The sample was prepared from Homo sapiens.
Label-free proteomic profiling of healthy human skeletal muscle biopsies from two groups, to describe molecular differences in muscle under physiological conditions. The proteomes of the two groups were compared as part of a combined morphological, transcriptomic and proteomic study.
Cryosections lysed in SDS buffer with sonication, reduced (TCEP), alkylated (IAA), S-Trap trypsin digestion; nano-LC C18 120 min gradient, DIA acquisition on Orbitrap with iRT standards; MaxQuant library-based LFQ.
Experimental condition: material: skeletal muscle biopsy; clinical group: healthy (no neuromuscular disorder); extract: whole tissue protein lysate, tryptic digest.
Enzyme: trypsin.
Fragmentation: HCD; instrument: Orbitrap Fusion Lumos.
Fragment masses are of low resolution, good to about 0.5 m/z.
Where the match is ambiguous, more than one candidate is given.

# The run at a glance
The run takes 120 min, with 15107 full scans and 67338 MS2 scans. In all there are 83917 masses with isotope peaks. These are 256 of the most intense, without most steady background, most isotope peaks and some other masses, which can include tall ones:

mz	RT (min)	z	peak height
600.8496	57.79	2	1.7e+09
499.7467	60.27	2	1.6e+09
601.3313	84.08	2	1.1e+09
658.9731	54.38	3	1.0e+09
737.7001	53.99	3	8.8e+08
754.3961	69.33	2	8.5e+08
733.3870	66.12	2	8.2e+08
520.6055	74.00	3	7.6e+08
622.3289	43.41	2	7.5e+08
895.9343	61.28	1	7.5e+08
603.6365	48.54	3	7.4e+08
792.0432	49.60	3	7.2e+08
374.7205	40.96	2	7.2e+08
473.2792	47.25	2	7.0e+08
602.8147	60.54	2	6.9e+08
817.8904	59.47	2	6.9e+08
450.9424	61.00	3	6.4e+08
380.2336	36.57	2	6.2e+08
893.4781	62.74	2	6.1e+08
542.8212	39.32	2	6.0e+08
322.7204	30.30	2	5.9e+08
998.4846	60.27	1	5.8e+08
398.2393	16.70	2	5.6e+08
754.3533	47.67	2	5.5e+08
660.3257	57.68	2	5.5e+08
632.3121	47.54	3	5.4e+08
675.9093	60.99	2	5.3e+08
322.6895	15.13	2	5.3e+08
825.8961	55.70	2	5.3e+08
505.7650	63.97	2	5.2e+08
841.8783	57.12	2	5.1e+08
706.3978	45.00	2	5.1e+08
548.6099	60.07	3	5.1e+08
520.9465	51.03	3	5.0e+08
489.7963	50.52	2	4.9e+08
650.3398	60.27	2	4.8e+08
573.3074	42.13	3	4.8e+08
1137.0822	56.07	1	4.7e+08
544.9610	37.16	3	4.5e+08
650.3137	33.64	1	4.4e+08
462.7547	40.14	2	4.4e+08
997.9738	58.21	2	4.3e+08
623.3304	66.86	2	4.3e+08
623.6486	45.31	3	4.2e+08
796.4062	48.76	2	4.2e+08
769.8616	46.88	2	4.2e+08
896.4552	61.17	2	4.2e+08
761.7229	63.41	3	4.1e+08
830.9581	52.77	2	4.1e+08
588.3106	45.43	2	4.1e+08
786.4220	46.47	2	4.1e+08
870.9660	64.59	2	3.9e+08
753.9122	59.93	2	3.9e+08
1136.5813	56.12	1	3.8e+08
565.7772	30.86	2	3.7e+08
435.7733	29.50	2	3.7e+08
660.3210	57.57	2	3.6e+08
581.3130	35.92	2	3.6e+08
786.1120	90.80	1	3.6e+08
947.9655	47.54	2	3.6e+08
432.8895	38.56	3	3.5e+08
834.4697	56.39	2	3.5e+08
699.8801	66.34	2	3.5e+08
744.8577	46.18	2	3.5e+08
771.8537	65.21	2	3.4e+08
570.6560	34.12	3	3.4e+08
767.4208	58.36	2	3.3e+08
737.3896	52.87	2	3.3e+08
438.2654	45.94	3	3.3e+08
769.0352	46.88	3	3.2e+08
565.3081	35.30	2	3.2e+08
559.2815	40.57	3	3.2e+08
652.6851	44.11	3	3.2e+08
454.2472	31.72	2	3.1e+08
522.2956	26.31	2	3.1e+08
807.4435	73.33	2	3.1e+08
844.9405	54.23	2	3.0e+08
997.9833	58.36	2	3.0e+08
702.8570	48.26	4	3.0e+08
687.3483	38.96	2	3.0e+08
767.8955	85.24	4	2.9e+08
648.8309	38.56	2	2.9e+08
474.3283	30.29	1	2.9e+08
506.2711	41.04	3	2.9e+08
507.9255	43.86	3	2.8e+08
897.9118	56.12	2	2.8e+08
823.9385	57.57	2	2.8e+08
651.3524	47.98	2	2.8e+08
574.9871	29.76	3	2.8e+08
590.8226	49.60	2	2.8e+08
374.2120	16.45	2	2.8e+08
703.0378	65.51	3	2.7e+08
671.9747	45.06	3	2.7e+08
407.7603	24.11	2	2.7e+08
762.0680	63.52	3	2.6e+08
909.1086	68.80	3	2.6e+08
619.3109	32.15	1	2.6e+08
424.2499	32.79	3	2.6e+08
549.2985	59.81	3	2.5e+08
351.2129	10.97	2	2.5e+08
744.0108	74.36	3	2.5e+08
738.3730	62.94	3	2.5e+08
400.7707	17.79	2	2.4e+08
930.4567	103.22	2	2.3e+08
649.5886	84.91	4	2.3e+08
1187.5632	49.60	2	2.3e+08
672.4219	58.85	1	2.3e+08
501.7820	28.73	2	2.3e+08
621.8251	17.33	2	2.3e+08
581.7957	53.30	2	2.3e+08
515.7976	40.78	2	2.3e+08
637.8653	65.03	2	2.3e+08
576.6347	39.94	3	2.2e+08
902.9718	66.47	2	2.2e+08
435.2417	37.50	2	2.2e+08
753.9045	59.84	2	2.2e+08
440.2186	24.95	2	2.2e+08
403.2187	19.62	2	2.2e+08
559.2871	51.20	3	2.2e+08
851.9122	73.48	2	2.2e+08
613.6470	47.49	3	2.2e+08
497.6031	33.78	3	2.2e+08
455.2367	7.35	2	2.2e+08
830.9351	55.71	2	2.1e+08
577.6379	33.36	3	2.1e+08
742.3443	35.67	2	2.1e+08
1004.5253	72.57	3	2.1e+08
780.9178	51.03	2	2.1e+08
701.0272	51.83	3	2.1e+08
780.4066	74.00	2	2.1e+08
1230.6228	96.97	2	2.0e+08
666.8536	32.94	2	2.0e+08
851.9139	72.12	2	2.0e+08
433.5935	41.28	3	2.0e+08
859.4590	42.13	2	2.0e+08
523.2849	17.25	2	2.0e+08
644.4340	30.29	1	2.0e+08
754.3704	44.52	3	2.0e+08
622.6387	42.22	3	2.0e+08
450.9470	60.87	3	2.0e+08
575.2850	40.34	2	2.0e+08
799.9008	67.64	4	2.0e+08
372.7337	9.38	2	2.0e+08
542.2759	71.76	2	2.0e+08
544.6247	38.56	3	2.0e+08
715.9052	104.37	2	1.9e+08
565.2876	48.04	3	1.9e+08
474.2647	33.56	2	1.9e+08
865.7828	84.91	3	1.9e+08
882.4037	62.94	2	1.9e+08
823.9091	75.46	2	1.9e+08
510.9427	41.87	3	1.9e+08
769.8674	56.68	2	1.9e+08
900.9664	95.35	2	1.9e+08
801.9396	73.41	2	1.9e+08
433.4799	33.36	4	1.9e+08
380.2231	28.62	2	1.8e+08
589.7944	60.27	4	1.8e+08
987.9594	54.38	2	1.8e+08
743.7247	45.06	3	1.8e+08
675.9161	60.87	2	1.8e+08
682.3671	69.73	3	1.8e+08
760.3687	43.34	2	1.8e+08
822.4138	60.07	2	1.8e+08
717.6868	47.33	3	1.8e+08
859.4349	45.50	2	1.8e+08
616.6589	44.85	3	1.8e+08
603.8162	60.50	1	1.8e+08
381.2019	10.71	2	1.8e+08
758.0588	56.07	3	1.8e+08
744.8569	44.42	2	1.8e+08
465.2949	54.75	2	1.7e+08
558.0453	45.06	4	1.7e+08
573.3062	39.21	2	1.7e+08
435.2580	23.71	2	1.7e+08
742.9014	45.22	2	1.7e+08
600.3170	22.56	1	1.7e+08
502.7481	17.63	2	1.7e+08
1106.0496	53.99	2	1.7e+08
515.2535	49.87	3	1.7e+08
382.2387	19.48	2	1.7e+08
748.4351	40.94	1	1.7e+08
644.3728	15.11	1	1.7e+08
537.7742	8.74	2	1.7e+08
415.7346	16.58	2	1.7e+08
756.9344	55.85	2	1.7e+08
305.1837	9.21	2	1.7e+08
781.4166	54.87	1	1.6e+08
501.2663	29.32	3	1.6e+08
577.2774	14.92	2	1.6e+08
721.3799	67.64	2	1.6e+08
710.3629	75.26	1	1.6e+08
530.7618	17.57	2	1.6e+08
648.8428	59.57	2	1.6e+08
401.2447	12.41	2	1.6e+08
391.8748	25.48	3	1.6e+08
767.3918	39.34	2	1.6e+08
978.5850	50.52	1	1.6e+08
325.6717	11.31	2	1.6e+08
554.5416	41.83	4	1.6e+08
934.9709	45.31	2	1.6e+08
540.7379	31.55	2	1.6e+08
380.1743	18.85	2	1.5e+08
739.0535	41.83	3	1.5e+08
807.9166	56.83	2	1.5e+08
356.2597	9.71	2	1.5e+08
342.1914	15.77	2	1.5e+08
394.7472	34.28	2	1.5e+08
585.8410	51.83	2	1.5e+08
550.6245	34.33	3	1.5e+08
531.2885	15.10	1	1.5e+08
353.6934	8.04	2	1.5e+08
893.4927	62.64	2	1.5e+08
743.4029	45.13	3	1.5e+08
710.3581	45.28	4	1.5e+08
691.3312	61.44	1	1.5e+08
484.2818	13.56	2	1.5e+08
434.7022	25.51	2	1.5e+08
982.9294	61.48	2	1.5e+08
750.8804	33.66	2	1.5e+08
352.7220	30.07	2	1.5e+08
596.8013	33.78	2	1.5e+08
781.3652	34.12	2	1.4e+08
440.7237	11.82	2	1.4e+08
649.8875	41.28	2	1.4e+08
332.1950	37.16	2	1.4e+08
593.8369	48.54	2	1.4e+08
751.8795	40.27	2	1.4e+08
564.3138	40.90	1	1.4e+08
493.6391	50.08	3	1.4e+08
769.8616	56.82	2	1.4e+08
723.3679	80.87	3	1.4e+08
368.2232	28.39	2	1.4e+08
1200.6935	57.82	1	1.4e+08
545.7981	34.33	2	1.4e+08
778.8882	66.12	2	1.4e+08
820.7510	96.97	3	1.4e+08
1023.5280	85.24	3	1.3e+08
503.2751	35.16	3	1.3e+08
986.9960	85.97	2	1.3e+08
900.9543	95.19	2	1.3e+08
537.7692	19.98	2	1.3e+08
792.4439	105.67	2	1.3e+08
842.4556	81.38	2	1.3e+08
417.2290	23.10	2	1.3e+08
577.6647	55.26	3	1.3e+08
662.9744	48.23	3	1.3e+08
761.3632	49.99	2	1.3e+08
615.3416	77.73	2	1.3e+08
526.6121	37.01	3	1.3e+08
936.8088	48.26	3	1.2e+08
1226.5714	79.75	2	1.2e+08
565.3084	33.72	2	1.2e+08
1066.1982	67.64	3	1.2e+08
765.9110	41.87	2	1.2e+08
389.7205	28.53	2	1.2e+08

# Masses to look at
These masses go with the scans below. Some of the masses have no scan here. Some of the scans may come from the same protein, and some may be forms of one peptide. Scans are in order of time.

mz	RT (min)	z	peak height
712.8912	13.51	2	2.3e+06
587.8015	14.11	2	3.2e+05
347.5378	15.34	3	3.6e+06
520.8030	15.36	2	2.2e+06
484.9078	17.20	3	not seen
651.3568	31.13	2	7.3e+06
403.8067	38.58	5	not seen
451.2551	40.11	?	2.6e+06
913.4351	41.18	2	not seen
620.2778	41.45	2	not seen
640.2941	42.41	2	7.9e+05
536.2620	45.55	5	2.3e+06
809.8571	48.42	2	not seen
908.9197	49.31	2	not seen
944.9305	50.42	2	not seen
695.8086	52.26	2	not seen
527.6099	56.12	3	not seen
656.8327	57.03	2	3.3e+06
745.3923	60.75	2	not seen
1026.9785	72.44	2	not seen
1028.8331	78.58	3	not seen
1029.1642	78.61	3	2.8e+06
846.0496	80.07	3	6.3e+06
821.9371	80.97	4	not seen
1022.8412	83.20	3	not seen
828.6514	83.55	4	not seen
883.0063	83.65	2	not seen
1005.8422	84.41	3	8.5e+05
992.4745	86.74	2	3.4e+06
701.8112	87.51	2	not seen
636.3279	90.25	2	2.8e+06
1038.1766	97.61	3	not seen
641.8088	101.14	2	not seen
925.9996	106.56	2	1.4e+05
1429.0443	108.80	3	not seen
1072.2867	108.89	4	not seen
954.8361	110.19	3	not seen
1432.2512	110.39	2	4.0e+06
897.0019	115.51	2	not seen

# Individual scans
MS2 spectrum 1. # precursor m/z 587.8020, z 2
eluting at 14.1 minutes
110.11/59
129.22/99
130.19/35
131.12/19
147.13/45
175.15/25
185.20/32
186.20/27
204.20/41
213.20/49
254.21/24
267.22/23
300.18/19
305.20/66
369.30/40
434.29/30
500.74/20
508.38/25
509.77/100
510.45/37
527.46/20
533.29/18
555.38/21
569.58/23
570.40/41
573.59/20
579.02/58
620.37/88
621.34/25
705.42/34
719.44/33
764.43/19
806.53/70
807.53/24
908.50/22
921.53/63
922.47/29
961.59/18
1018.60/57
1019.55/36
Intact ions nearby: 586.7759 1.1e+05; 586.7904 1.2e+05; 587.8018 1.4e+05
Peak identities: [(147.13, "y1+"), (204.20, "y2+"), (305.20, "y3+"), (434.29, "y4+"), (533.29, "y5+"), (267.22, "y5++"), (620.37, "y6+"), (719.44, "y7+"), (806.53, "y8+"), (921.53, "y9+"), (1018.60, "y10+"), (509.77, "y10++"), (254.21, "b2+"), (369.30, "b3+"), (555.38, "b5+"), (129.22, "a1+ or y1-H2O+"), (579.02, "parent-H2O++"), (621.34, "y6+ isotope"), (807.53, "y8+ isotope"), (922.47, "y9+ isotope"), (1019.55, "y10+ isotope")]
Candidate: (fo)-KPDSVSVETGK
How sure: medium
Could also be: K(fo)PDSVSVETGK, very low
Same sequence; the site is what is uncertain.

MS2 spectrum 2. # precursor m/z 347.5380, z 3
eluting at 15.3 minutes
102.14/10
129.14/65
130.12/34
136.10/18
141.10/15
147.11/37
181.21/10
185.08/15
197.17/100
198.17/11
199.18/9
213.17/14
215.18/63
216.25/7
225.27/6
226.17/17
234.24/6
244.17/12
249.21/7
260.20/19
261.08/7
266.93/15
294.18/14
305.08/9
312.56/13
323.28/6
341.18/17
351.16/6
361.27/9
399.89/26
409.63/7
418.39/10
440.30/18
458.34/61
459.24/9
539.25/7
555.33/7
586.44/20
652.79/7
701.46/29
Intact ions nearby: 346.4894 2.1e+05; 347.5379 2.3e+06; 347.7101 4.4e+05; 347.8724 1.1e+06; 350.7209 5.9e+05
Peak identities: [(147.11, "y1+"), (260.20, "y2+"), (361.27, "y3+"), (181.21, "y3++"), (458.34, "y4+"), (586.44, "y5+"), (294.18, "y5++"), (701.46, "y6+"), (351.16, "y6++"), (399.89, "y7++"), (266.93, "y7+++"), (341.18, "b6++"), (129.14, "y1-H2O+"), (440.30, "y4-H2O+"), (225.27, "b2-H2O+"), (102.14, "a1+"), (215.18, "a2+"), (459.24, "y4+ isotope")]
Candidate: ELPDKPTIK
How sure: high
Could also be: none in contention

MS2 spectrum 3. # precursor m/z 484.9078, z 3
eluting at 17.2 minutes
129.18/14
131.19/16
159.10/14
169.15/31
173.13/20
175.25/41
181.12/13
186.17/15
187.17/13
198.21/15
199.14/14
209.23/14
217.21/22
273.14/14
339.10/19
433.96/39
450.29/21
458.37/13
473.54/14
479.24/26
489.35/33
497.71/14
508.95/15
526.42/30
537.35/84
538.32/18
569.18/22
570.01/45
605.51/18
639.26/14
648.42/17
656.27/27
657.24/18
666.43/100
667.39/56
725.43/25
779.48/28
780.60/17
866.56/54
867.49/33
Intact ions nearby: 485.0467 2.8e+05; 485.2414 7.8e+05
Peak identities: [(175.25, "y1+"), (450.29, "y3+"), (537.35, "y4+"), (666.43, "y5+"), (779.48, "y6+"), (866.56, "y7+"), (433.96, "y7++"), (497.71, "y8++"), (526.42, "y9++"), (570.01, "y10++"), (605.51, "y11++"), (648.42, "y5-H2O+"), (656.27, "b7-H2O+"), (479.24, "parent-H2O+++"), (538.32, "y4+ isotope"), (667.39, "y5+ isotope"), (780.60, "y6+ isotope"), (867.49, "y7+ isotope")]
Candidate: QDASGQSLESFKR
How sure: high
Could also be: none in contention

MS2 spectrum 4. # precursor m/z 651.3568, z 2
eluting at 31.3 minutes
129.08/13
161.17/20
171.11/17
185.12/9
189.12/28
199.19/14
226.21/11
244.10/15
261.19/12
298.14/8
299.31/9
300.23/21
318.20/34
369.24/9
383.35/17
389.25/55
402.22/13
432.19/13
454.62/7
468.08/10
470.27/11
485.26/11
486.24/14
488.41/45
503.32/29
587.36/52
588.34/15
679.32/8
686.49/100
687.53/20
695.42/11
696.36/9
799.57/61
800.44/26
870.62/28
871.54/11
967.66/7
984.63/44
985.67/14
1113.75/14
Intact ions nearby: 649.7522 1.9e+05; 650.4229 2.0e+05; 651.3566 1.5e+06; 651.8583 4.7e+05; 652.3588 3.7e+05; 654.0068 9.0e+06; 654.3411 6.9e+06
Peak identities: [(261.19, "y2+"), (389.25, "y4+"), (488.41, "y5+"), (587.36, "y6+"), (686.49, "y7+"), (799.57, "y8+"), (870.62, "y9+"), (984.63, "y10+"), (1113.75, "y11+"), (189.12, "b2+"), (432.19, "b4+"), (503.32, "b5+"), (129.08, "y1-H2O+"), (244.10, "y2-NH3+"), (470.27, "y5-H2O+"), (171.11, "b2-H2O+"), (485.26, "b5-H2O+"), (486.24, "b5-NH3+"), (161.17, "a2+"), (300.23, "y3-H2O+ or b3-H2O+"), (318.20, "y3+ or b3+"), (588.34, "y6+ isotope"), (687.53, "y7+ isotope"), (800.44, "y8+ isotope"), (871.54, "y9+ isotope"), (985.67, "y10+ isotope")]
Candidate: TSENAIVVVAGNK
How sure: high
Could also be: none in contention

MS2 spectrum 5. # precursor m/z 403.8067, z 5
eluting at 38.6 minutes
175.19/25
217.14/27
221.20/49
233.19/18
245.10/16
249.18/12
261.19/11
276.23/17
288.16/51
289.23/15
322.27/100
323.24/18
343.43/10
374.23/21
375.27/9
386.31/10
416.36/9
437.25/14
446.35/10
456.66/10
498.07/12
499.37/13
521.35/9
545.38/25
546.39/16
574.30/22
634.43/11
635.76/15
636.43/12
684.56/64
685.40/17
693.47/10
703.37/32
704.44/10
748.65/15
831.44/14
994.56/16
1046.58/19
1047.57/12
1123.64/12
Peak identities: [(175.19, "y1+"), (322.27, "y2+"), (437.25, "y3+"), (574.30, "y4+"), (703.37, "y5+"), (831.44, "y6+"), (416.36, "y6++"), (994.56, "y7+"), (498.07, "y7++"), (1123.64, "y8+"), (635.76, "y9++"), (684.56, "y10++"), (456.66, "y10+++"), (748.65, "y11++"), (499.37, "y11+++"), (704.44, "y5+ isotope")]
Candidate: TGITFKPFEYKEHDFR
How sure: high
Could also be: none in contention

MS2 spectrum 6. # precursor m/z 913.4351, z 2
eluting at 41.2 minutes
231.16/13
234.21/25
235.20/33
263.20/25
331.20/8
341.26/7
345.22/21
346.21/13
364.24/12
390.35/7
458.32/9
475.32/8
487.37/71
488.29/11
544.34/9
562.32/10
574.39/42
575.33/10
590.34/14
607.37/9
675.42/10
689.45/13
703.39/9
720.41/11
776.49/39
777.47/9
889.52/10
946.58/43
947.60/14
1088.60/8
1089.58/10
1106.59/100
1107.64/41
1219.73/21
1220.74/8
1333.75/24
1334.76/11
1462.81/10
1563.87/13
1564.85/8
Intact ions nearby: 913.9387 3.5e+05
Peak identities: [(234.21, "y2+"), (390.35, "y4+"), (487.37, "y5+"), (574.39, "y6+"), (689.45, "y7+"), (776.49, "y8+"), (889.52, "y9+"), (946.58, "y10+"), (1106.59, "y11+"), (1219.73, "y12+"), (1333.75, "y13+"), (1462.81, "y14+"), (1563.87, "y15+"), (263.20, "b2+"), (364.24, "b3+"), (607.37, "b5+"), (720.41, "b6+"), (1088.60, "y11-H2O+"), (1089.58, "y11-NH3+"), (475.32, "b4-H2O+"), (590.34, "b5-NH3+"), (703.39, "b6-NH3+"), (235.20, "a2+"), (488.29, "y5+ isotope"), (575.33, "y6+ isotope"), (777.47, "y8+ isotope"), (947.60, "y10+ isotope"), (1107.64, "y11+ isotope"), (1220.74, "y12+ isotope"), (1334.76, "y13+ isotope")]
Candidate: VYTENIC(cam)GLSDSPGVSK
How sure: high
Could also be: none in contention

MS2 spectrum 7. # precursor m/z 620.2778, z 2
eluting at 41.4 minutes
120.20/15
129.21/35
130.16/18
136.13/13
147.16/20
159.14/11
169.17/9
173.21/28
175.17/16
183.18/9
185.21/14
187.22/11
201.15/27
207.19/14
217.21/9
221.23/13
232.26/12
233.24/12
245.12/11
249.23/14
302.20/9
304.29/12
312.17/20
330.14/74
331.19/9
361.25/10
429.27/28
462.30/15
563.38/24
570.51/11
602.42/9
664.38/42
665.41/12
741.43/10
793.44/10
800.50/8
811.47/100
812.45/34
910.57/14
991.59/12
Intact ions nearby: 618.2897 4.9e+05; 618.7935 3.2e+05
Peak identities: [(175.17, "y1+"), (232.26, "y2+"), (361.25, "y3+"), (462.30, "y4+"), (563.38, "y5+"), (664.38, "y6+"), (811.47, "y7+"), (910.57, "y8+"), (201.15, "b2+"), (330.14, "b3+"), (429.27, "b4+"), (793.44, "y7-H2O+"), (183.18, "b2-H2O+"), (312.17, "b3-H2O+"), (173.21, "a2+"), (302.20, "a3+"), (120.20, "F immonium"), (665.41, "y6+ isotope"), (812.45, "y7+ isotope")]
Candidate: (fo)-GDEVFTTTEGR
How sure: medium
Could also be: none in contention

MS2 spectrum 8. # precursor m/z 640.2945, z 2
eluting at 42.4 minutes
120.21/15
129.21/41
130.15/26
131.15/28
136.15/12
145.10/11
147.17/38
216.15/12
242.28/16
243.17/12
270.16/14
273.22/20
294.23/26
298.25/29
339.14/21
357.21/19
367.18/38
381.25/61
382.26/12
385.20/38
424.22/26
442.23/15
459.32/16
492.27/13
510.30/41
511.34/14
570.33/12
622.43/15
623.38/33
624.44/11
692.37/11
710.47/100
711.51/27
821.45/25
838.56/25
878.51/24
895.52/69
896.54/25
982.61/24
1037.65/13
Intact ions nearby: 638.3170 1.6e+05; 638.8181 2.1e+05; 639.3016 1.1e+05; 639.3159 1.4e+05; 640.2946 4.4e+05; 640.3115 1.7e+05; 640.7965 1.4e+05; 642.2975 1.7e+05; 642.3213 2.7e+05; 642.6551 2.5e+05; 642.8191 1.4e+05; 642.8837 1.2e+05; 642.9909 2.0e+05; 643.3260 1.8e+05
Peak identities: [(147.17, "y1+"), (294.23, "y2+"), (381.25, "y3+"), (510.30, "y4+"), (623.38, "y5+"), (710.47, "y6+"), (838.56, "y7+"), (895.52, "y8+"), (982.61, "y9+"), (298.25, "b3+"), (385.20, "b4+"), (442.23, "b5+"), (570.33, "b6+"), (129.21, "y1-H2O+"), (821.45, "y7-NH3+"), (878.51, "y8-NH3+"), (367.18, "b4-H2O+"), (424.22, "b5-H2O+"), (270.16, "a3+"), (357.21, "a4+"), (120.21, "F immonium"), (382.26, "y3+ isotope"), (511.34, "y4+ isotope"), (624.44, "y5+ isotope"), (711.51, "y6+ isotope"), (896.54, "y8+ isotope")]
Candidate: (pyro)-QDASGQSLESFK
How sure: high
Could also be: none in contention

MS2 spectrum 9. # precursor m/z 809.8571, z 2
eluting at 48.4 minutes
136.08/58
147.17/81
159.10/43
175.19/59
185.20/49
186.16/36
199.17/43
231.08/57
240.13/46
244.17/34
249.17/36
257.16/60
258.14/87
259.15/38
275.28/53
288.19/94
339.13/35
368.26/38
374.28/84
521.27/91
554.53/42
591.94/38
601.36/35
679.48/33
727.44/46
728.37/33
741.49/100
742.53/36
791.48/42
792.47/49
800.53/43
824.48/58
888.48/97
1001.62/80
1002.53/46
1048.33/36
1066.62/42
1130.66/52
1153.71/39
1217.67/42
Peak identities: [(147.17, "y1+"), (275.28, "y2+"), (374.28, "y3+"), (521.27, "y4+"), (741.49, "y6+"), (888.48, "y7+"), (1001.62, "y8+"), (1130.66, "y9+"), (1217.67, "y10+"), (231.08, "b2+"), (288.19, "b3+"), (136.08, "Y immonium"), (742.53, "y6+ isotope"), (1002.53, "y8+ isotope")]
Candidate: DDGNSEIM(ox)GYFVQK
How sure: high
Could also be: none in contention

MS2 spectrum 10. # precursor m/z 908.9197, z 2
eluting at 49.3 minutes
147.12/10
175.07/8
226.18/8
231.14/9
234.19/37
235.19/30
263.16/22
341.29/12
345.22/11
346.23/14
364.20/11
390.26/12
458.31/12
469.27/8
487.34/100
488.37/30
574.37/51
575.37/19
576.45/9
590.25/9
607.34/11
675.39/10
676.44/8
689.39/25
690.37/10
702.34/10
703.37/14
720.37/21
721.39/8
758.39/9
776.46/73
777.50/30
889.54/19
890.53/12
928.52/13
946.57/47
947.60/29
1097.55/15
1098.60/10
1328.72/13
Compared with scan 6, the neutral mass is about 9.03 Da lighter. Shared peaks include scan 6's y2+, y4+, y5+, y6+, y7+, y8+, y9+ and y10+. Shifted by that mass: that scan's y11+ to 1097.55.
Peak identities: [(147.12, "y1+"), (234.19, "y2+"), (390.26, "y4+"), (487.34, "y5+"), (574.37, "y6+"), (689.39, "y7+"), (776.46, "y8+"), (889.54, "y9+"), (946.57, "y10+"), (1097.55, "y11+"), (263.16, "b2+"), (364.20, "b3+"), (607.34, "b5+"), (720.37, "b6+"), (469.27, "y5-H2O+"), (758.39, "y8-H2O+"), (346.23, "b3-H2O+"), (590.25, "b5-NH3+"), (702.34, "b6-H2O+"), (703.37, "b6-NH3+"), (928.52, "b8+ or y10-H2O+"), (488.37, "y5+ isotope"), (575.37, "y6+ isotope"), (690.37, "y7+ isotope"), (721.39, "b6+ isotope"), (777.50, "y8+ isotope"), (890.53, "y9+ isotope"), (947.60, "y10+ isotope"), (1098.60, "y11+ isotope")]
Candidate: VYTENIC(triox)GLSDSPGVSK
How sure: fairly high
Could also be: none in contention

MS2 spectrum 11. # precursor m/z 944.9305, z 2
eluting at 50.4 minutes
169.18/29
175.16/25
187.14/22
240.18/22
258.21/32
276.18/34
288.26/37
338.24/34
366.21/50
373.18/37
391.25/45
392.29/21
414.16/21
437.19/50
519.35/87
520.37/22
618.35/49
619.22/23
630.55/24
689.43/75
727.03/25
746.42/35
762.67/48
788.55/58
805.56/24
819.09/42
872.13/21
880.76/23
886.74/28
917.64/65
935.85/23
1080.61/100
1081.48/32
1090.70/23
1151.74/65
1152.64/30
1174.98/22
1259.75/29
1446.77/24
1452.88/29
Peak identities: [(276.18, "y2+"), (391.25, "y3+"), (519.35, "y4+"), (618.35, "y5+"), (689.43, "y6+"), (788.55, "y7+"), (917.64, "y8+"), (1080.61, "y9+"), (1151.74, "y10+"), (1452.88, "y13+"), (727.03, "y13++"), (762.67, "y14++"), (819.09, "y15++"), (366.21, "b3+"), (437.19, "b4+"), (872.13, "b16++"), (258.21, "y2-H2O+"), (338.24, "a3+"), (935.85, "parent-H2O++"), (520.37, "y4+ isotope"), (619.22, "y5+ isotope"), (1081.48, "y9+ isotope"), (1152.64, "y10+ isotope")]
Candidate: C(triox)TLADDAAYEVAVKDEK
How sure: medium
Could also be: none in contention

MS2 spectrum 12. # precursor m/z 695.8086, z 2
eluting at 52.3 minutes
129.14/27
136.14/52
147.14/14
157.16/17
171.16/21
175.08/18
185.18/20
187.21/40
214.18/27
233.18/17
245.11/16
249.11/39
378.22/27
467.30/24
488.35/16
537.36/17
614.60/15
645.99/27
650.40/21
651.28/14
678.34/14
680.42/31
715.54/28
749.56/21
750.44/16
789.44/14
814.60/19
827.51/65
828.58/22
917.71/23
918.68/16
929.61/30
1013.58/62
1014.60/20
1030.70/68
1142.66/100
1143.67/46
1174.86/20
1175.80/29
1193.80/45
Peak identities: [(175.08, "y1+"), (467.30, "y3+"), (680.42, "y5+"), (827.51, "y6+"), (1013.58, "y7+"), (1142.66, "y8+"), (249.11, "b2+"), (378.22, "b3+"), (157.16, "y1-H2O+"), (136.14, "Y immonium"), (828.58, "y6+ isotope"), (1014.60, "y7+ isotope"), (1143.67, "y8+ isotope")]
Candidate: TM(ox)EWFNVYER
How sure: high
Could also be: none in contention

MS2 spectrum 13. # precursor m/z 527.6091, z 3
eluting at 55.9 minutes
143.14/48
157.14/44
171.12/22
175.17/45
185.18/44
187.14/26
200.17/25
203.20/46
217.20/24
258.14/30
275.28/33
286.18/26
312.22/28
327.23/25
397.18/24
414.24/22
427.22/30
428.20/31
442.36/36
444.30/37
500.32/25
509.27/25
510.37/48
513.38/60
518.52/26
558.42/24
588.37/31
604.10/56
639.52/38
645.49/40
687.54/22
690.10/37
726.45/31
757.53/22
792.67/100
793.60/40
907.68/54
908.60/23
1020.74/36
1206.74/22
Peak identities: [(275.28, "y2+"), (558.42, "y5+"), (645.49, "y6+"), (792.67, "y7+"), (907.68, "y8+"), (1020.74, "y9+"), (1206.74, "y11+"), (604.10, "y11++"), (639.52, "y12++"), (690.10, "y13++"), (203.20, "b2+"), (185.18, "b2-H2O+"), (286.18, "b3-H2O+"), (414.24, "b5-H2O+"), (588.37, "b12-H2O++"), (175.17, "a2+"), (397.18, "y7++ or y11-H2O+++"), (793.60, "y7+ isotope"), (908.60, "y8+ isotope")]
Candidate: SDTAGELDFSGLLKK
How sure: high
Could also be: none in contention

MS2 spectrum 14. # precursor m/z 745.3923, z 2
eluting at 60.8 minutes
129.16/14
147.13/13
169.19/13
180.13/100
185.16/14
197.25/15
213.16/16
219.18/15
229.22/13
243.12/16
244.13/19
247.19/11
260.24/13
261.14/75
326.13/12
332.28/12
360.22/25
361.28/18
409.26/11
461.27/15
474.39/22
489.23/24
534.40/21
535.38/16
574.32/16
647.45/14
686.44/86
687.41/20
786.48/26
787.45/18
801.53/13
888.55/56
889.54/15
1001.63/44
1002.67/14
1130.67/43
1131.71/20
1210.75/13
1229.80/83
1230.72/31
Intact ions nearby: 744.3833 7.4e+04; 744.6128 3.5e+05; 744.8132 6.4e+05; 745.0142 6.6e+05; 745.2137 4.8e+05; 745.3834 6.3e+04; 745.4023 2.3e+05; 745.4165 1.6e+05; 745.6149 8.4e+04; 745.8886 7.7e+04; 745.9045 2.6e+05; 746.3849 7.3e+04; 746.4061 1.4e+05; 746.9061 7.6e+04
Peak identities: [(147.13, "y1+"), (260.24, "y2+"), (361.28, "y3+"), (474.39, "y4+"), (686.44, "y6+"), (801.53, "y7+"), (888.55, "y8+"), (1001.63, "y9+"), (1130.67, "y10+"), (1229.80, "y11+"), (261.14, "b2+"), (360.22, "b3+"), (489.23, "b4+"), (129.16, "y1-H2O+"), (243.12, "b2-H2O+"), (244.13, "b2-NH3+"), (786.48, "b7-H2O+"), (332.28, "a3+"), (461.27, "a4+"), (574.32, "a5+"), (687.41, "y6+ isotope"), (889.54, "y8+ isotope"), (1002.67, "y9+ isotope"), (1131.71, "y10+ isotope")]
Candidate: LM(ox)VEISDPDLTLK
How sure: high
Could also be: none in contention

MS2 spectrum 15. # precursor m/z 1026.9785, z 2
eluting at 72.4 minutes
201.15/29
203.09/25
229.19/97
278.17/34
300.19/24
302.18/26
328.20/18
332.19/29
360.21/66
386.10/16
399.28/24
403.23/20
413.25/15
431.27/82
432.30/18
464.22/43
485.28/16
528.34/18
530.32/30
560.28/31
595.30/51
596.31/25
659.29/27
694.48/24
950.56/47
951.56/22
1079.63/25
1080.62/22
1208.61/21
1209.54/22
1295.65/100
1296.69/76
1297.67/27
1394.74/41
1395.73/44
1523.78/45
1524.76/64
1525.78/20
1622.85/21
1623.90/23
Peak identities: [(278.17, "y2+"), (464.22, "y3+"), (595.30, "y4+"), (694.48, "y5+"), (950.56, "y8+"), (1079.63, "y9+"), (1208.61, "y10+"), (1295.65, "y11+"), (1394.74, "y12+"), (1523.78, "y13+"), (1622.85, "y14+"), (229.19, "b2+"), (360.21, "b3+"), (431.27, "b4+"), (530.32, "b5+"), (659.29, "b6+"), (413.25, "b4-H2O+"), (201.15, "a2+"), (332.19, "a3+"), (403.23, "a4+"), (432.30, "b4+ isotope"), (596.31, "y4+ isotope"), (951.56, "y8+ isotope"), (1296.69, "y11+ isotope"), (1395.73, "y12+ isotope"), (1623.90, "y14+ isotope")]
Candidate: VEMAVEVSEEGAQVMWMK
How sure: high
Could also be: none in contention

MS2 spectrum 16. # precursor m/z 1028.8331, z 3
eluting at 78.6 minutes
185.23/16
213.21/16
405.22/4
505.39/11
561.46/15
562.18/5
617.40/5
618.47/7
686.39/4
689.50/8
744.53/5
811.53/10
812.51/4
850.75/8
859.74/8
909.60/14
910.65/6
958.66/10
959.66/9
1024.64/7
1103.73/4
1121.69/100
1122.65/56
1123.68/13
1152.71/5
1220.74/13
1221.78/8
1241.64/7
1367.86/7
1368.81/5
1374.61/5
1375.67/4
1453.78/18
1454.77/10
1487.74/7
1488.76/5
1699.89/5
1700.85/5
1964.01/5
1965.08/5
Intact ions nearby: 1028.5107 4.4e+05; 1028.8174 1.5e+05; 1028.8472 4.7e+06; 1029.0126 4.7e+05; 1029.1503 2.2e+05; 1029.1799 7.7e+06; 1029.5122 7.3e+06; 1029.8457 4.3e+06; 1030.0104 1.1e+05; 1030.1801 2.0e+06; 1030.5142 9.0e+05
Peak identities: [(505.39, "y5+"), (618.47, "y6+"), (689.50, "y7+"), (909.60, "y9+"), (1121.69, "y11+"), (561.46, "y11++"), (1220.74, "y12+"), (1367.86, "y13+"), (213.21, "b2+"), (811.53, "b7+"), (1152.71, "b10+"), (1453.78, "b13+"), (859.74, "b15++"), (1964.01, "b17+"), (1103.73, "y11-H2O+"), (1699.89, "b15-H2O+"), (185.23, "a2+"), (812.51, "b7+ isotope"), (910.65, "y9+ isotope"), (1122.65, "y11+ isotope"), (1221.78, "y12+ isotope"), (1368.81, "y13+ isotope"), (1454.77, "b13+ isotope"), (1965.08, "b17+ isotope")]
Candidate: LVIDDVRPEDEGDYTFVPDGYALSLSAK
How sure: fairly high
Could also be: none in contention

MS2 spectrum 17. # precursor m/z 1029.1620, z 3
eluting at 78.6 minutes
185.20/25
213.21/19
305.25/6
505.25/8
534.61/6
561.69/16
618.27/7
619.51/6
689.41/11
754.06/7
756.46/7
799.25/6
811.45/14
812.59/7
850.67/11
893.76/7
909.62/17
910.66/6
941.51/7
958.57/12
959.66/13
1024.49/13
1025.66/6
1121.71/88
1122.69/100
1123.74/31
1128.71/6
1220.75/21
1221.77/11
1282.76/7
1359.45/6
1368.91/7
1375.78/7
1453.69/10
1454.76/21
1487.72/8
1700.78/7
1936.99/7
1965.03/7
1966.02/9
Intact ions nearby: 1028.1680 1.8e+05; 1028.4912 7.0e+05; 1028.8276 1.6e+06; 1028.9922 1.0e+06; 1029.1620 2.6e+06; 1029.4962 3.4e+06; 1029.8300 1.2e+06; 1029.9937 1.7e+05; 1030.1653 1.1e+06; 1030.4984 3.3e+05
Peak identities: nothing assigned
Candidate: no peptide assigned

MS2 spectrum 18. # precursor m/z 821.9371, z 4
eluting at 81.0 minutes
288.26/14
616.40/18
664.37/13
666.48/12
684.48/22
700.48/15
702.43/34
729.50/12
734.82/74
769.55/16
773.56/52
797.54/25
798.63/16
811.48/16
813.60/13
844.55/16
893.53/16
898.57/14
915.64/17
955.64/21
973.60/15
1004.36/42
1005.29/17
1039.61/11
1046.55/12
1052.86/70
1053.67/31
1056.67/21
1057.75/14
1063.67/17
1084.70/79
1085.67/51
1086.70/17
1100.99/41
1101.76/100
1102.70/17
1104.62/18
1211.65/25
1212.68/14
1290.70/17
Peak identities: [(664.37, "y6+"), (811.48, "y7+"), (1039.61, "y9+"), (1211.65, "y11+"), (1004.36, "y18++"), (1052.86, "y19++"), (702.43, "y19+++"), (1100.99, "y20++"), (734.82, "y20+++"), (684.48, "b6+"), (797.54, "b7+"), (898.57, "b8+"), (955.64, "b9+"), (1084.70, "b10+"), (773.56, "b15++"), (973.60, "b18++"), (893.53, "y8-NH3+"), (666.48, "b6-H2O+"), (769.55, "a7+"), (1056.67, "a10+"), (798.63, "b7+ isotope"), (1085.67, "b10+ isotope"), (1212.68, "y11+ isotope")]
Candidate: LRLDVSITGEPPPVATWLKGDEVFTTTEGR
How sure: fairly high
Could also be: none in contention

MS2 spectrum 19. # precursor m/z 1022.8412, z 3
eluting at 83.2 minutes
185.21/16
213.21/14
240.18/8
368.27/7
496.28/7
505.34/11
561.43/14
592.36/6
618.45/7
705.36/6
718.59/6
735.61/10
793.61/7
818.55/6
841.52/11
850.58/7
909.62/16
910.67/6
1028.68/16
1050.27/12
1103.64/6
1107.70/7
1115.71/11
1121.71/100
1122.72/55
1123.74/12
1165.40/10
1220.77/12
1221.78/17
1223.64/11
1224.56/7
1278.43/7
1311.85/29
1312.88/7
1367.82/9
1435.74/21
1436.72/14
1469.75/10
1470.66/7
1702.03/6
Peak identities: [(505.34, "y5+"), (618.45, "y6+"), (909.62, "y9+"), (1121.71, "y11+"), (561.43, "y11++"), (1220.77, "y12+"), (1367.82, "y13+"), (213.21, "b2+"), (793.61, "b7+"), (1435.74, "b13+"), (718.59, "b13++"), (850.58, "b15++"), (1103.64, "y11-H2O+"), (841.52, "b15-H2O++"), (185.21, "a2+"), (910.67, "y9+ isotope"), (1122.72, "y11+ isotope"), (1436.72, "b13+ isotope")]
Candidate: LVID(-h2o)DVRPEDEGDYTFVPDGYALSLSAK
How sure: very low
Could also be: LVIDD(-h2o)VRPEDEGDYTFVPDGYALSLSAK, very low
Same sequence; the site is what is uncertain.

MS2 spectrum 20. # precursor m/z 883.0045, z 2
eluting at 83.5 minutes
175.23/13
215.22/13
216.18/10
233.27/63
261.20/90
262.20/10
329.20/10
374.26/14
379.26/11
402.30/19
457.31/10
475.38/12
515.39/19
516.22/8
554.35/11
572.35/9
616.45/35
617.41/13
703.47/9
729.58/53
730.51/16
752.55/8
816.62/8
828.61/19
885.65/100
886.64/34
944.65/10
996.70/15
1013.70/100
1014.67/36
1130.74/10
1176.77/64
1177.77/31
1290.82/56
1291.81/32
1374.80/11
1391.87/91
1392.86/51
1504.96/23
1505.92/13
Peak identities: [(175.23, "y1+"), (402.30, "y3+"), (515.39, "y4+"), (616.45, "y5+"), (729.58, "y6+"), (828.61, "y7+"), (885.65, "y8+"), (1013.70, "y9+"), (1176.77, "y10+"), (1290.82, "y11+"), (1391.87, "y12+"), (1504.96, "y13+"), (261.20, "b2+"), (374.26, "b3+"), (475.38, "b4+"), (752.55, "b6+"), (996.70, "y9-NH3+"), (1374.80, "y12-NH3+"), (457.31, "b4-H2O+"), (572.35, "b5-NH3+"), (233.27, "a2+"), (516.22, "y4+ isotope"), (617.41, "y5+ isotope"), (730.51, "y6+ isotope"), (886.64, "y8+ isotope"), (1014.67, "y9+ isotope"), (1177.77, "y10+ isotope"), (1291.81, "y11+ isotope"), (1392.86, "y12+ isotope"), (1505.92, "y13+ isotope")]
Candidate: FLITNYQGVLTLNIR
How sure: high
Could also be: none in contention

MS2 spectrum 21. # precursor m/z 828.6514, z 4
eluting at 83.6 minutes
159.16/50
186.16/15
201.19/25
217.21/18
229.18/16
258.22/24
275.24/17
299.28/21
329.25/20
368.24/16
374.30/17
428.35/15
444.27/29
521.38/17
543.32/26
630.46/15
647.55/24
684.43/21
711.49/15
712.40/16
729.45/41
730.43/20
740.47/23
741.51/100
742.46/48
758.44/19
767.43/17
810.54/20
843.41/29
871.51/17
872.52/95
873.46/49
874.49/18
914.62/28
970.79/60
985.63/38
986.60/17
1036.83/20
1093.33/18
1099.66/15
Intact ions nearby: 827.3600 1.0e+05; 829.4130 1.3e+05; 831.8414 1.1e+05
Compared with scan 9, this peptide measures about 1692.88 Da heavier. Shared peaks include scan 9's y2+, y3+, y4+ and y6+.
Peak identities: [(275.24, "y2+"), (374.30, "y3+"), (521.38, "y4+"), (684.43, "y5+"), (741.51, "y6+"), (872.52, "y7+"), (985.63, "y8+"), (914.62, "y16++"), (229.18, "b2+"), (758.44, "b7+"), (871.51, "b8+"), (1099.66, "b10+"), (970.79, "b17++"), (258.22, "y2-NH3+"), (740.47, "b7-H2O+"), (201.19, "a2+"), (444.27, "a4+"), (159.16, "W immonium"), (742.46, "y6+ isotope"), (873.46, "y7+ isotope"), (986.60, "y8+ isotope")]
Candidate: EVWGTNALVEWQAPKDDGNSEIMGYFVQK
How sure: fairly high
Could also be: none in contention

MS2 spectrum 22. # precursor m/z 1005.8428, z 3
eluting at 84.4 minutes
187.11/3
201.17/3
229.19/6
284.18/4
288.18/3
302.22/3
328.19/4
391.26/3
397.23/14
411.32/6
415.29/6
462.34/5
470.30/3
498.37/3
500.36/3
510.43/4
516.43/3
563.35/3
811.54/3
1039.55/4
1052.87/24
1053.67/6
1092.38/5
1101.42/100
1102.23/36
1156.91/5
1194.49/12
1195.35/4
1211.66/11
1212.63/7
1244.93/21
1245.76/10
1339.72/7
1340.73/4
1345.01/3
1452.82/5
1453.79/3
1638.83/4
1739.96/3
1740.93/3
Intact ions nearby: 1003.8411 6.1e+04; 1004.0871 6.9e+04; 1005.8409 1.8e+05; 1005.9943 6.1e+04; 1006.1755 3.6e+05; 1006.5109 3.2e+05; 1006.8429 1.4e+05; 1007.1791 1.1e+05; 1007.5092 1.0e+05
Compared with scan 18, the neutral mass is about 269.21 Da lighter. The peaks in common include that scan's y7+, y9+, y11+, y19++ and y20++. Moved by the same mass: that scan's b6+ to 415.29 (b4+ here).
Peak identities: [(462.34, "y4+"), (563.35, "y5+"), (811.54, "y7+"), (1039.55, "y9+"), (1211.66, "y11+"), (1339.72, "y12+"), (1452.82, "y13+"), (1638.83, "y14+"), (1739.96, "y15+"), (1052.87, "y19++"), (1101.42, "y20++"), (1194.49, "y22++"), (1244.93, "y23++"), (1345.01, "y25++"), (229.19, "b2+"), (328.19, "b3+"), (415.29, "b4+"), (397.23, "b4-H2O+"), (510.43, "b5-H2O+"), (201.17, "a2+"), (500.36, "a5+"), (1212.63, "y11+ isotope"), (1340.73, "y12+ isotope"), (1453.79, "y13+ isotope"), (1740.93, "y15+ isotope")]
Candidate: LDVSITGEPPPVATWLKGDEVFTTTEGR
How sure: high
Could also be: none in contention

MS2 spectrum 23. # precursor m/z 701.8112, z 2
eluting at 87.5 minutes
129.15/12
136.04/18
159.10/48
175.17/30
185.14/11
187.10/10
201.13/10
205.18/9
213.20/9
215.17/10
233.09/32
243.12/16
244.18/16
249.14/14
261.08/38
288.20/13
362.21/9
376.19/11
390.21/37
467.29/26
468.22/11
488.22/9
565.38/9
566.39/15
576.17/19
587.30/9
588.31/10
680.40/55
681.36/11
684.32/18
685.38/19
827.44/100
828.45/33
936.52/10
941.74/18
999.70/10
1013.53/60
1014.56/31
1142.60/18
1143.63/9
Relative to scan 12, the neutral mass is about 12.01 Da heavier. The peaks in common include that scan's y1+, y3+, y5+, y6+, y7+ and y8+. Moved by the same mass: scan 12's b2+ to 261.08, b3+ to 390.21.
Peak identities: [(175.17, "y1+"), (467.29, "y3+"), (566.39, "y4+"), (680.40, "y5+"), (827.44, "y6+"), (1013.53, "y7+"), (1142.60, "y8+"), (261.08, "b2+"), (390.21, "b3+"), (576.17, "b4+"), (936.52, "b7+"), (243.12, "b2-H2O+"), (233.09, "a2+"), (362.21, "a3+"), (136.04, "Y immonium"), (159.10, "W immonium"), (468.22, "y3+ isotope"), (681.36, "y5+ isotope"), (828.45, "y6+ isotope"), (1014.56, "y7+ isotope"), (1143.63, "y8+ isotope")]
Candidate: (fo)-TMEWFNVYER
How sure: fairly high
Could also be: none in contention

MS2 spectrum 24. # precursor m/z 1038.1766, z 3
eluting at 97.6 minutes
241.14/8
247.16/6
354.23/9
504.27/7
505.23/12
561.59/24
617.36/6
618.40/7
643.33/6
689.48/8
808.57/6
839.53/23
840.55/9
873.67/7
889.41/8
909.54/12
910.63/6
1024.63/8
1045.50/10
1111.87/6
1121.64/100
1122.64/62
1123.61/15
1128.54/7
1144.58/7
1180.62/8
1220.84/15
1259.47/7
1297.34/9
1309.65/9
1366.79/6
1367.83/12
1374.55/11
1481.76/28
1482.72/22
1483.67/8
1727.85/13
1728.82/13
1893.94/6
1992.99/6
Relative to scan 16, this peptide measures about 28.03 Da heavier. Recurring here: scan 16's y5+, y6+, y7+, y9+, y11+, y11++, y12+ and y13+. Moved by the same mass, divided by the ion's charge: that scan's b2+ to 241.14, b7+ to 839.53, b10+ to 1180.62, b13+ to 1481.76, b15++ to 873.67.
Peak identities: [(505.23, "y5+"), (618.40, "y6+"), (689.48, "y7+"), (909.54, "y9+"), (1024.63, "y10+"), (1121.64, "y11+"), (561.59, "y11++"), (1220.84, "y12+"), (1367.83, "y13+"), (241.14, "b2+"), (354.23, "b3+"), (839.53, "b7+"), (1180.62, "b10+"), (1309.65, "b11+"), (1366.79, "b12+"), (1481.76, "b13+"), (873.67, "b15++"), (1128.54, "y21-H2O++"), (1727.85, "b15-H2O+"), (840.55, "b7+ isotope"), (910.63, "y9+ isotope"), (1122.64, "y11+ isotope"), (1482.72, "b13+ isotope"), (1728.82, "b15-H2O+ isotope")]
Candidate: (fo)-LVIDDVRPEDEGDYTFVPDGYALSLSAK
How sure: medium
Could also be: none in contention

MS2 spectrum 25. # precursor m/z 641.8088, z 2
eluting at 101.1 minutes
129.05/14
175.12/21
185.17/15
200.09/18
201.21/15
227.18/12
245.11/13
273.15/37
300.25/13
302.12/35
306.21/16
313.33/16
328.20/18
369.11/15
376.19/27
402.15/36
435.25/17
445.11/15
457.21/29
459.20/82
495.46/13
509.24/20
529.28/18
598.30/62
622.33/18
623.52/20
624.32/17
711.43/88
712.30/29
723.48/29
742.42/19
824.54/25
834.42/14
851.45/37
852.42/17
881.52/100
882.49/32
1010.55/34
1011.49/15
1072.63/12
Peak identities: [(175.12, "y1+"), (306.21, "y2+"), (435.25, "y3+"), (598.30, "y4+"), (711.43, "y5+"), (824.54, "y6+"), (881.52, "y7+"), (1010.55, "y8+"), (273.15, "b2+"), (402.15, "b3+"), (459.20, "b4+"), (245.11, "a2+"), (712.30, "y5+ isotope"), (882.49, "y7+ isotope"), (1011.49, "y8+ isotope")]
Candidate: (fo)-MIEGILYEMR
How sure: fairly high
Could also be: none in contention

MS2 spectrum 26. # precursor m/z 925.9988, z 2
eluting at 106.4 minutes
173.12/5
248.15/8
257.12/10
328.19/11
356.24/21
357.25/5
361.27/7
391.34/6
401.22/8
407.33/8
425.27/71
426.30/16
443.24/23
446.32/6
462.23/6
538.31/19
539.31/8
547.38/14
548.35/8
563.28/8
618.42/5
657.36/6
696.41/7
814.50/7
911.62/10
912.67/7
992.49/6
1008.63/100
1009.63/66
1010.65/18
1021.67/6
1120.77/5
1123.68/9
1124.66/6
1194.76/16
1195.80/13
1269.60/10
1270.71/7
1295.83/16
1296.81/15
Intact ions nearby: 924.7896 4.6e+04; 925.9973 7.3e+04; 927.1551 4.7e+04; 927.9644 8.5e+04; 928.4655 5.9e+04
Peak identities: [(446.32, "y3+"), (547.38, "y4+"), (618.42, "y5+"), (814.50, "y7+"), (911.62, "y8+"), (1008.63, "y9+"), (1194.76, "y11+"), (1295.83, "y12+"), (257.12, "b2+"), (356.24, "b3+"), (443.24, "b4+"), (657.36, "b6+"), (1120.77, "y10-NH3+"), (425.27, "b4-H2O+"), (538.31, "b5-H2O+"), (696.41, "b7-H2O+"), (328.19, "a3+"), (357.25, "b3+ isotope"), (426.30, "b4-H2O+ isotope"), (539.31, "b5-H2O+ isotope"), (912.67, "y8+ isotope"), (1009.63, "y9+ isotope"), (1195.80, "y11+ isotope"), (1296.81, "y12+ isotope")]
Candidate: (fo)-LDVSITGEPPPVATWLK
How sure: fairly high
Could also be: none in contention

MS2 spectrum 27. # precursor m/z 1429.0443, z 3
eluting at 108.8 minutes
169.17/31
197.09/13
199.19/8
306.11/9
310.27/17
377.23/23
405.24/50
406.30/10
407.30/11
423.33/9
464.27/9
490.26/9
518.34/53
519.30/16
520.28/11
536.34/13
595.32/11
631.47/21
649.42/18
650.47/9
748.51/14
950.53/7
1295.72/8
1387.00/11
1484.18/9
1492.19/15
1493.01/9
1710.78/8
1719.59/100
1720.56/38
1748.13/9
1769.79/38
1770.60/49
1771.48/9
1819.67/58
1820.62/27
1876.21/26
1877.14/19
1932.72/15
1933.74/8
Against scan 15, the neutral mass is about 2232.17 Da heavier. The peaks in common include that scan's y3+, y4+, y8+ and y11+.
Peak identities: [(464.27, "y3+"), (595.32, "y4+"), (950.53, "y8+"), (1295.72, "y11+"), (1492.19, "y26++"), (1769.79, "y31++"), (423.33, "b4+"), (536.34, "b5+"), (649.42, "b6+"), (748.51, "b7+"), (306.11, "b3-H2O+"), (405.24, "b4-H2O+"), (518.34, "b5-H2O+"), (631.47, "b6-H2O+"), (199.19, "a2+"), (406.30, "b4-H2O+ isotope"), (519.30, "b5-H2O+ isotope"), (650.47, "b6+ isotope")]
Candidate: EPPVLIVTPLEDQQVFVGDRVEMAVEVSEEGAQVMWMK
How sure: low
Could also be: none in contention

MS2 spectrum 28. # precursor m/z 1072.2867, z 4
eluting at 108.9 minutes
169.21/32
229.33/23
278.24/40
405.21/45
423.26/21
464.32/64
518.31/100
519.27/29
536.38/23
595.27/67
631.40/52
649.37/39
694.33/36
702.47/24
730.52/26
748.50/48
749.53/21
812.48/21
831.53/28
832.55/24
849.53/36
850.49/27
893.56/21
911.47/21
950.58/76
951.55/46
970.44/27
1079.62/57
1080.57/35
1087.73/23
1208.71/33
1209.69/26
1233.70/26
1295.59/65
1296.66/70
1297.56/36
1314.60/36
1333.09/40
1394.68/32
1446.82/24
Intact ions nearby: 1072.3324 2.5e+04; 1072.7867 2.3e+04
Relative to scan 15, this peptide measures about 2233.18 Da heavier. Shared peaks include scan 15's y3+, y4+, y5+, y8+, y9+, y10+, y11+ and y12+.
Peak identities: [(278.24, "y2+"), (464.32, "y3+"), (595.27, "y4+"), (694.33, "y5+"), (893.56, "y7+"), (950.58, "y8+"), (1079.62, "y9+"), (1208.71, "y10+"), (1295.59, "y11+"), (1394.68, "y12+"), (1314.60, "y23++"), (423.26, "b4+"), (536.38, "b5+"), (649.37, "b6+"), (748.50, "b7+"), (849.53, "b8+"), (1333.09, "b24++"), (1446.82, "b26++"), (405.21, "b4-H2O+"), (518.31, "b5-H2O+"), (631.40, "b6-H2O+"), (730.52, "b7-H2O+"), (831.53, "b8-H2O+"), (519.27, "b5-H2O+ isotope"), (749.53, "b7+ isotope"), (951.55, "y8+ isotope"), (1080.57, "y9+ isotope"), (1209.69, "y10+ isotope")]
Candidate: EPPVLIVTPLEDQQVFVGDR(cit)VEMAVEVSEEGAQVMWMK
How sure: medium
Could also be: EPPVLIVTPLEDQQVFVGDRVEMAVEVSEEGAQVMWMK selected as M+1, very low

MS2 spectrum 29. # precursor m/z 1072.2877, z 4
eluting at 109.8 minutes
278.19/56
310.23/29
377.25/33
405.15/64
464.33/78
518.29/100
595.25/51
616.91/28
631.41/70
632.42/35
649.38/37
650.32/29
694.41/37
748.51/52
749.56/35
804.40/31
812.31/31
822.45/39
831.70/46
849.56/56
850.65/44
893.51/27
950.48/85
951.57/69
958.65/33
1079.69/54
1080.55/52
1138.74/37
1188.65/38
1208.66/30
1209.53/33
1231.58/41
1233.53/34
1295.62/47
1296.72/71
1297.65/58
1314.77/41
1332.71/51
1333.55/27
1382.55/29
Against scan 15, this peptide measures about 2233.18 Da heavier. Shared peaks include that scan's y2+, y3+, y4+, y5+, y8+, y9+, y10+ and y11+.
Peak identities: [(278.19, "y2+"), (464.33, "y3+"), (595.25, "y4+"), (694.41, "y5+"), (822.45, "y6+"), (893.51, "y7+"), (950.48, "y8+"), (1079.69, "y9+"), (1208.66, "y10+"), (1295.62, "y11+"), (1314.77, "y23++"), (649.38, "b6+"), (748.51, "b7+"), (849.56, "b8+"), (1188.65, "b11+"), (1231.58, "b22++"), (1332.71, "b24++"), (1382.55, "b25++"), (804.40, "y6-H2O+"), (631.41, "b6-H2O+"), (632.42, "b6-H2O+ isotope")]
Candidate: EPPVLIVTPLEDQQVFVGDR(cit)VEMAVEVSEEGAQVMWMK
How sure: medium
Could also be: EPPVLIVTPLEDQQVFVGDRVEMAVEVSEEGAQVMWMK selected as M+1, very low
A deamidated peptide is hard to tell from a heavier isotope of the unmodified one.

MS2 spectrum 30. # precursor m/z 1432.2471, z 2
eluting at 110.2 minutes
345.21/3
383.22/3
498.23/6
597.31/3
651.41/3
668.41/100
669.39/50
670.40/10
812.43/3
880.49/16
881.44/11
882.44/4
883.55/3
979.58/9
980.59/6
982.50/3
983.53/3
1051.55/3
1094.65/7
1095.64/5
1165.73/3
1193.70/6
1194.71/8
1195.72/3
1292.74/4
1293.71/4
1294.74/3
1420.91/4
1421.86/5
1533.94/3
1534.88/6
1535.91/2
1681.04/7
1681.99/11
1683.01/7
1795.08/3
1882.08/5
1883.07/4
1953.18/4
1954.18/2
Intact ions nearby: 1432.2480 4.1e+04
Peak identities: [(345.21, "y3+"), (668.41, "y6+"), (880.49, "y8+"), (979.58, "y9+"), (1094.65, "y10+"), (1193.70, "y11+"), (1292.74, "y12+"), (1421.86, "y13+"), (1534.88, "y14+"), (1681.99, "y15+"), (1795.08, "y16+"), (1882.08, "y17+"), (1953.18, "y18+"), (812.43, "b8+"), (982.50, "b10+"), (651.41, "y6-NH3+"), (1051.55, "b11-H2O+"), (1165.73, "b12-NH3+"), (669.39, "y6+ isotope"), (881.44, "y8+ isotope"), (980.59, "y9+ isotope"), (1095.64, "y10+ isotope"), (1535.91, "y14+ isotope"), (1683.01, "y15+ isotope"), (1883.07, "y17+ isotope"), (1954.18, "y18+ isotope")]
Candidate: VTNPVGEDVASIFLQ(deam)VVDVPDPPEAVR
How sure: medium
Could also be: VTNPVGEDVASIFLQVVDVPDPPEAVR selected as M+1, very low
A deamidated peptide is hard to tell from a heavier isotope of the unmodified one.

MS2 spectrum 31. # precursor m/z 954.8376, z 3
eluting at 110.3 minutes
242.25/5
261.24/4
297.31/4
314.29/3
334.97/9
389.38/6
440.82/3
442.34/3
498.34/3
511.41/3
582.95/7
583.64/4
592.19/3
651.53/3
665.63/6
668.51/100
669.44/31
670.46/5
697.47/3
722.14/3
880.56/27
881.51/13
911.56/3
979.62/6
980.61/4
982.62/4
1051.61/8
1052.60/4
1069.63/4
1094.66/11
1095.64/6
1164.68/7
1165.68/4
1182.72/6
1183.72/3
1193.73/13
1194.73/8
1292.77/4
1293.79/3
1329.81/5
Peak identities: [(668.51, "y6+"), (334.97, "y6++"), (880.56, "y8+"), (440.82, "y8++"), (979.62, "y9+"), (1094.66, "y10+"), (1193.73, "y11+"), (1292.77, "y12+"), (511.41, "b5+"), (697.47, "b7+"), (911.56, "b9+"), (982.62, "b10+"), (1069.63, "b11+"), (1182.72, "b12+"), (1329.81, "b13+"), (665.63, "b13++"), (722.14, "b14++"), (651.53, "y6-NH3+"), (297.31, "b3-H2O+"), (1051.61, "b11-H2O+"), (1164.68, "b12-H2O+"), (669.44, "y6+ isotope"), (881.51, "y8+ isotope"), (980.61, "y9+ isotope"), (1095.64, "y10+ isotope"), (1183.72, "b12+ isotope"), (1194.73, "y11+ isotope"), (1293.79, "y12+ isotope")]
Candidate: VTNPVGEDVASIFLQVVDVPDPPEAVR
How sure: high
Could also be: none in contention

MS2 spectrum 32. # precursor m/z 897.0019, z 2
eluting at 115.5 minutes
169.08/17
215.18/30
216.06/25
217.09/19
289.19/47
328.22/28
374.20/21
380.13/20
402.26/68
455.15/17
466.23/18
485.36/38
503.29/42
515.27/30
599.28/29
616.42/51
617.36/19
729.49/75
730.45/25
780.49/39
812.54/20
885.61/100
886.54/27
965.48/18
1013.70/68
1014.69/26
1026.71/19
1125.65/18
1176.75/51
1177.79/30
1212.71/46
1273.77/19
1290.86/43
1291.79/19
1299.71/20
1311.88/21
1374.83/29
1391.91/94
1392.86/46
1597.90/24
Against scan 20, the neutral mass is about 27.99 Da heavier. Recurring here: scan 20's y4+, y5+, y6+, y8+, y9+, y10+, y11+ and y12+. Shifted by that mass: that scan's b2+ to 289.19, b4+ to 503.29, b6+ to 780.49.
Peak identities: [(515.27, "y4+"), (616.42, "y5+"), (729.49, "y6+"), (885.61, "y8+"), (1013.70, "y9+"), (1176.75, "y10+"), (1290.86, "y11+"), (1391.91, "y12+"), (289.19, "b2+"), (503.29, "b4+"), (617.36, "b5+"), (780.49, "b6+"), (965.48, "b8+"), (1273.77, "y11-NH3+"), (485.36, "b4-H2O+"), (599.28, "b5-H2O+"), (374.20, "a3+"), (402.26, "y3+ or b3+"), (1374.83, "b12-NH3+ or y12-NH3+"), (730.45, "y6+ isotope"), (886.54, "y8+ isotope"), (1014.69, "y9+ isotope"), (1177.79, "y10+ isotope"), (1291.79, "y11+ isotope"), (1392.86, "y12+ isotope")]
Candidate: (fo)-FLITNYQGVLTLNIR
How sure: fairly high
Could also be: none in contention

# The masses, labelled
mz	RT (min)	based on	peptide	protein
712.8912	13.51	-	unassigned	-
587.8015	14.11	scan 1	(fo)-KPDSVSVETGK (site uncertain)	MYBPC2
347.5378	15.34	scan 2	ELPDKPTIK	MYBPC2
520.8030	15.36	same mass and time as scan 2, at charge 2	ELPDKPTIK	MYBPC2
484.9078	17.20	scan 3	QDASGQSLESFKR	MYBPC2
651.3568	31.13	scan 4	TSENAIVVVAGNK	MYBPC2
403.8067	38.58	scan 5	TGITFKPFEYKEHDFR	MYBPC2
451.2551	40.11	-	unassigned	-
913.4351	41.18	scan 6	VYTENIC(cam)GLSDSPGVSK	MYBPC2
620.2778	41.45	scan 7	(fo)-GDEVFTTTEGR (uncertain)	MYBPC2, if the peptide is right
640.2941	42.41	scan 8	(pyro)-QDASGQSLESFK	MYBPC2
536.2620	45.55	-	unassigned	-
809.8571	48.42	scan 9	DDGNSEIM(ox)GYFVQK	MYBPC2
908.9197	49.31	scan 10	VYTENIC(triox)GLSDSPGVSK	MYBPC2
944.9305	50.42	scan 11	C(triox)TLADDAAYEVAVKDEK (uncertain)	MYBPC2, if the peptide is right
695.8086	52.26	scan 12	TM(ox)EWFNVYER	MYBPC2
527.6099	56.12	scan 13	SDTAGELDFSGLLKK	MYBPC2
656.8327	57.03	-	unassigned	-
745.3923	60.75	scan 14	LM(ox)VEISDPDLTLK	MYBPC2
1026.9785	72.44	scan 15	VEMAVEVSEEGAQVMWMK	MYBPC2
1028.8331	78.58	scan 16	LVIDDVRPEDEGDYTFVPDGYALSLSAK	MYBPC2
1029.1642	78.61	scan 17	unassigned	-
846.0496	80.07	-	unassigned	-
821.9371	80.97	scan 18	LRLDVSITGEPPPVATWLKGDEVFTTTEGR	MYBPC2
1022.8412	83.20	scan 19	LVID(-h2o)DVRPEDEGDYTFVPDGYALSLSAK (only a guess)	MYBPC2, if the peptide is right
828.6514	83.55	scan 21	EVWGTNALVEWQAPKDDGNSEIMGYFVQK	MYBPC2
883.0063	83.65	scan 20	FLITNYQGVLTLNIR	MYBPC2
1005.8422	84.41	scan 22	LDVSITGEPPPVATWLKGDEVFTTTEGR	MYBPC2
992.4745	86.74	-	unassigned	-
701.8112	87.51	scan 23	(fo)-TMEWFNVYER	MYBPC2
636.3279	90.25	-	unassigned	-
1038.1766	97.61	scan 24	(fo)-LVIDDVRPEDEGDYTFVPDGYALSLSAK (uncertain)	MYBPC2, if the peptide is right
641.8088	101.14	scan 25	(fo)-MIEGILYEMR	MYBPC2
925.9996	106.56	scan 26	(fo)-LDVSITGEPPPVATWLK	MYBPC2
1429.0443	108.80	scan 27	EPPVLIVTPLEDQQVFVGDRVEMAVEVSEEGAQVMWMK (uncertain)	MYBPC2, if the peptide is right
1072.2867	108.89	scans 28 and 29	EPPVLIVTPLEDQQVFVGDR(cit)VEMAVEVSEEGAQVMWMK (uncertain)	MYBPC2
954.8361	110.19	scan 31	VTNPVGEDVASIFLQVVDVPDPPEAVR	MYBPC2
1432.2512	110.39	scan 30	VTNPVGEDVASIFLQ(deam)VVDVPDPPEAVR (uncertain)	MYBPC2
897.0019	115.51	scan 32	(fo)-FLITNYQGVLTLNIR	MYBPC2

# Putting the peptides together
- Scans 1, 2, 3, 4, 5, 6, 8, 9, 10, 12, 13, 14, 15, 16, 18, 20, 21, 22, 23, 25, 26, 28, 29, 30, 31 and 32: 21 peptides of Myosin-binding protein C, fast-type (MYBPC2, Q14324). These scans cover residues 57-67, 79-87, 158-170, 176-190, 276-288, 343-380, 495-522, 549-591, 620-646, 703-712, 943-971, 976-985, 1006-1022, 1030-1045 and 1094-1108 of its 1141 residues. Scans 7, 11, 19, 24 and 27 may belong here too.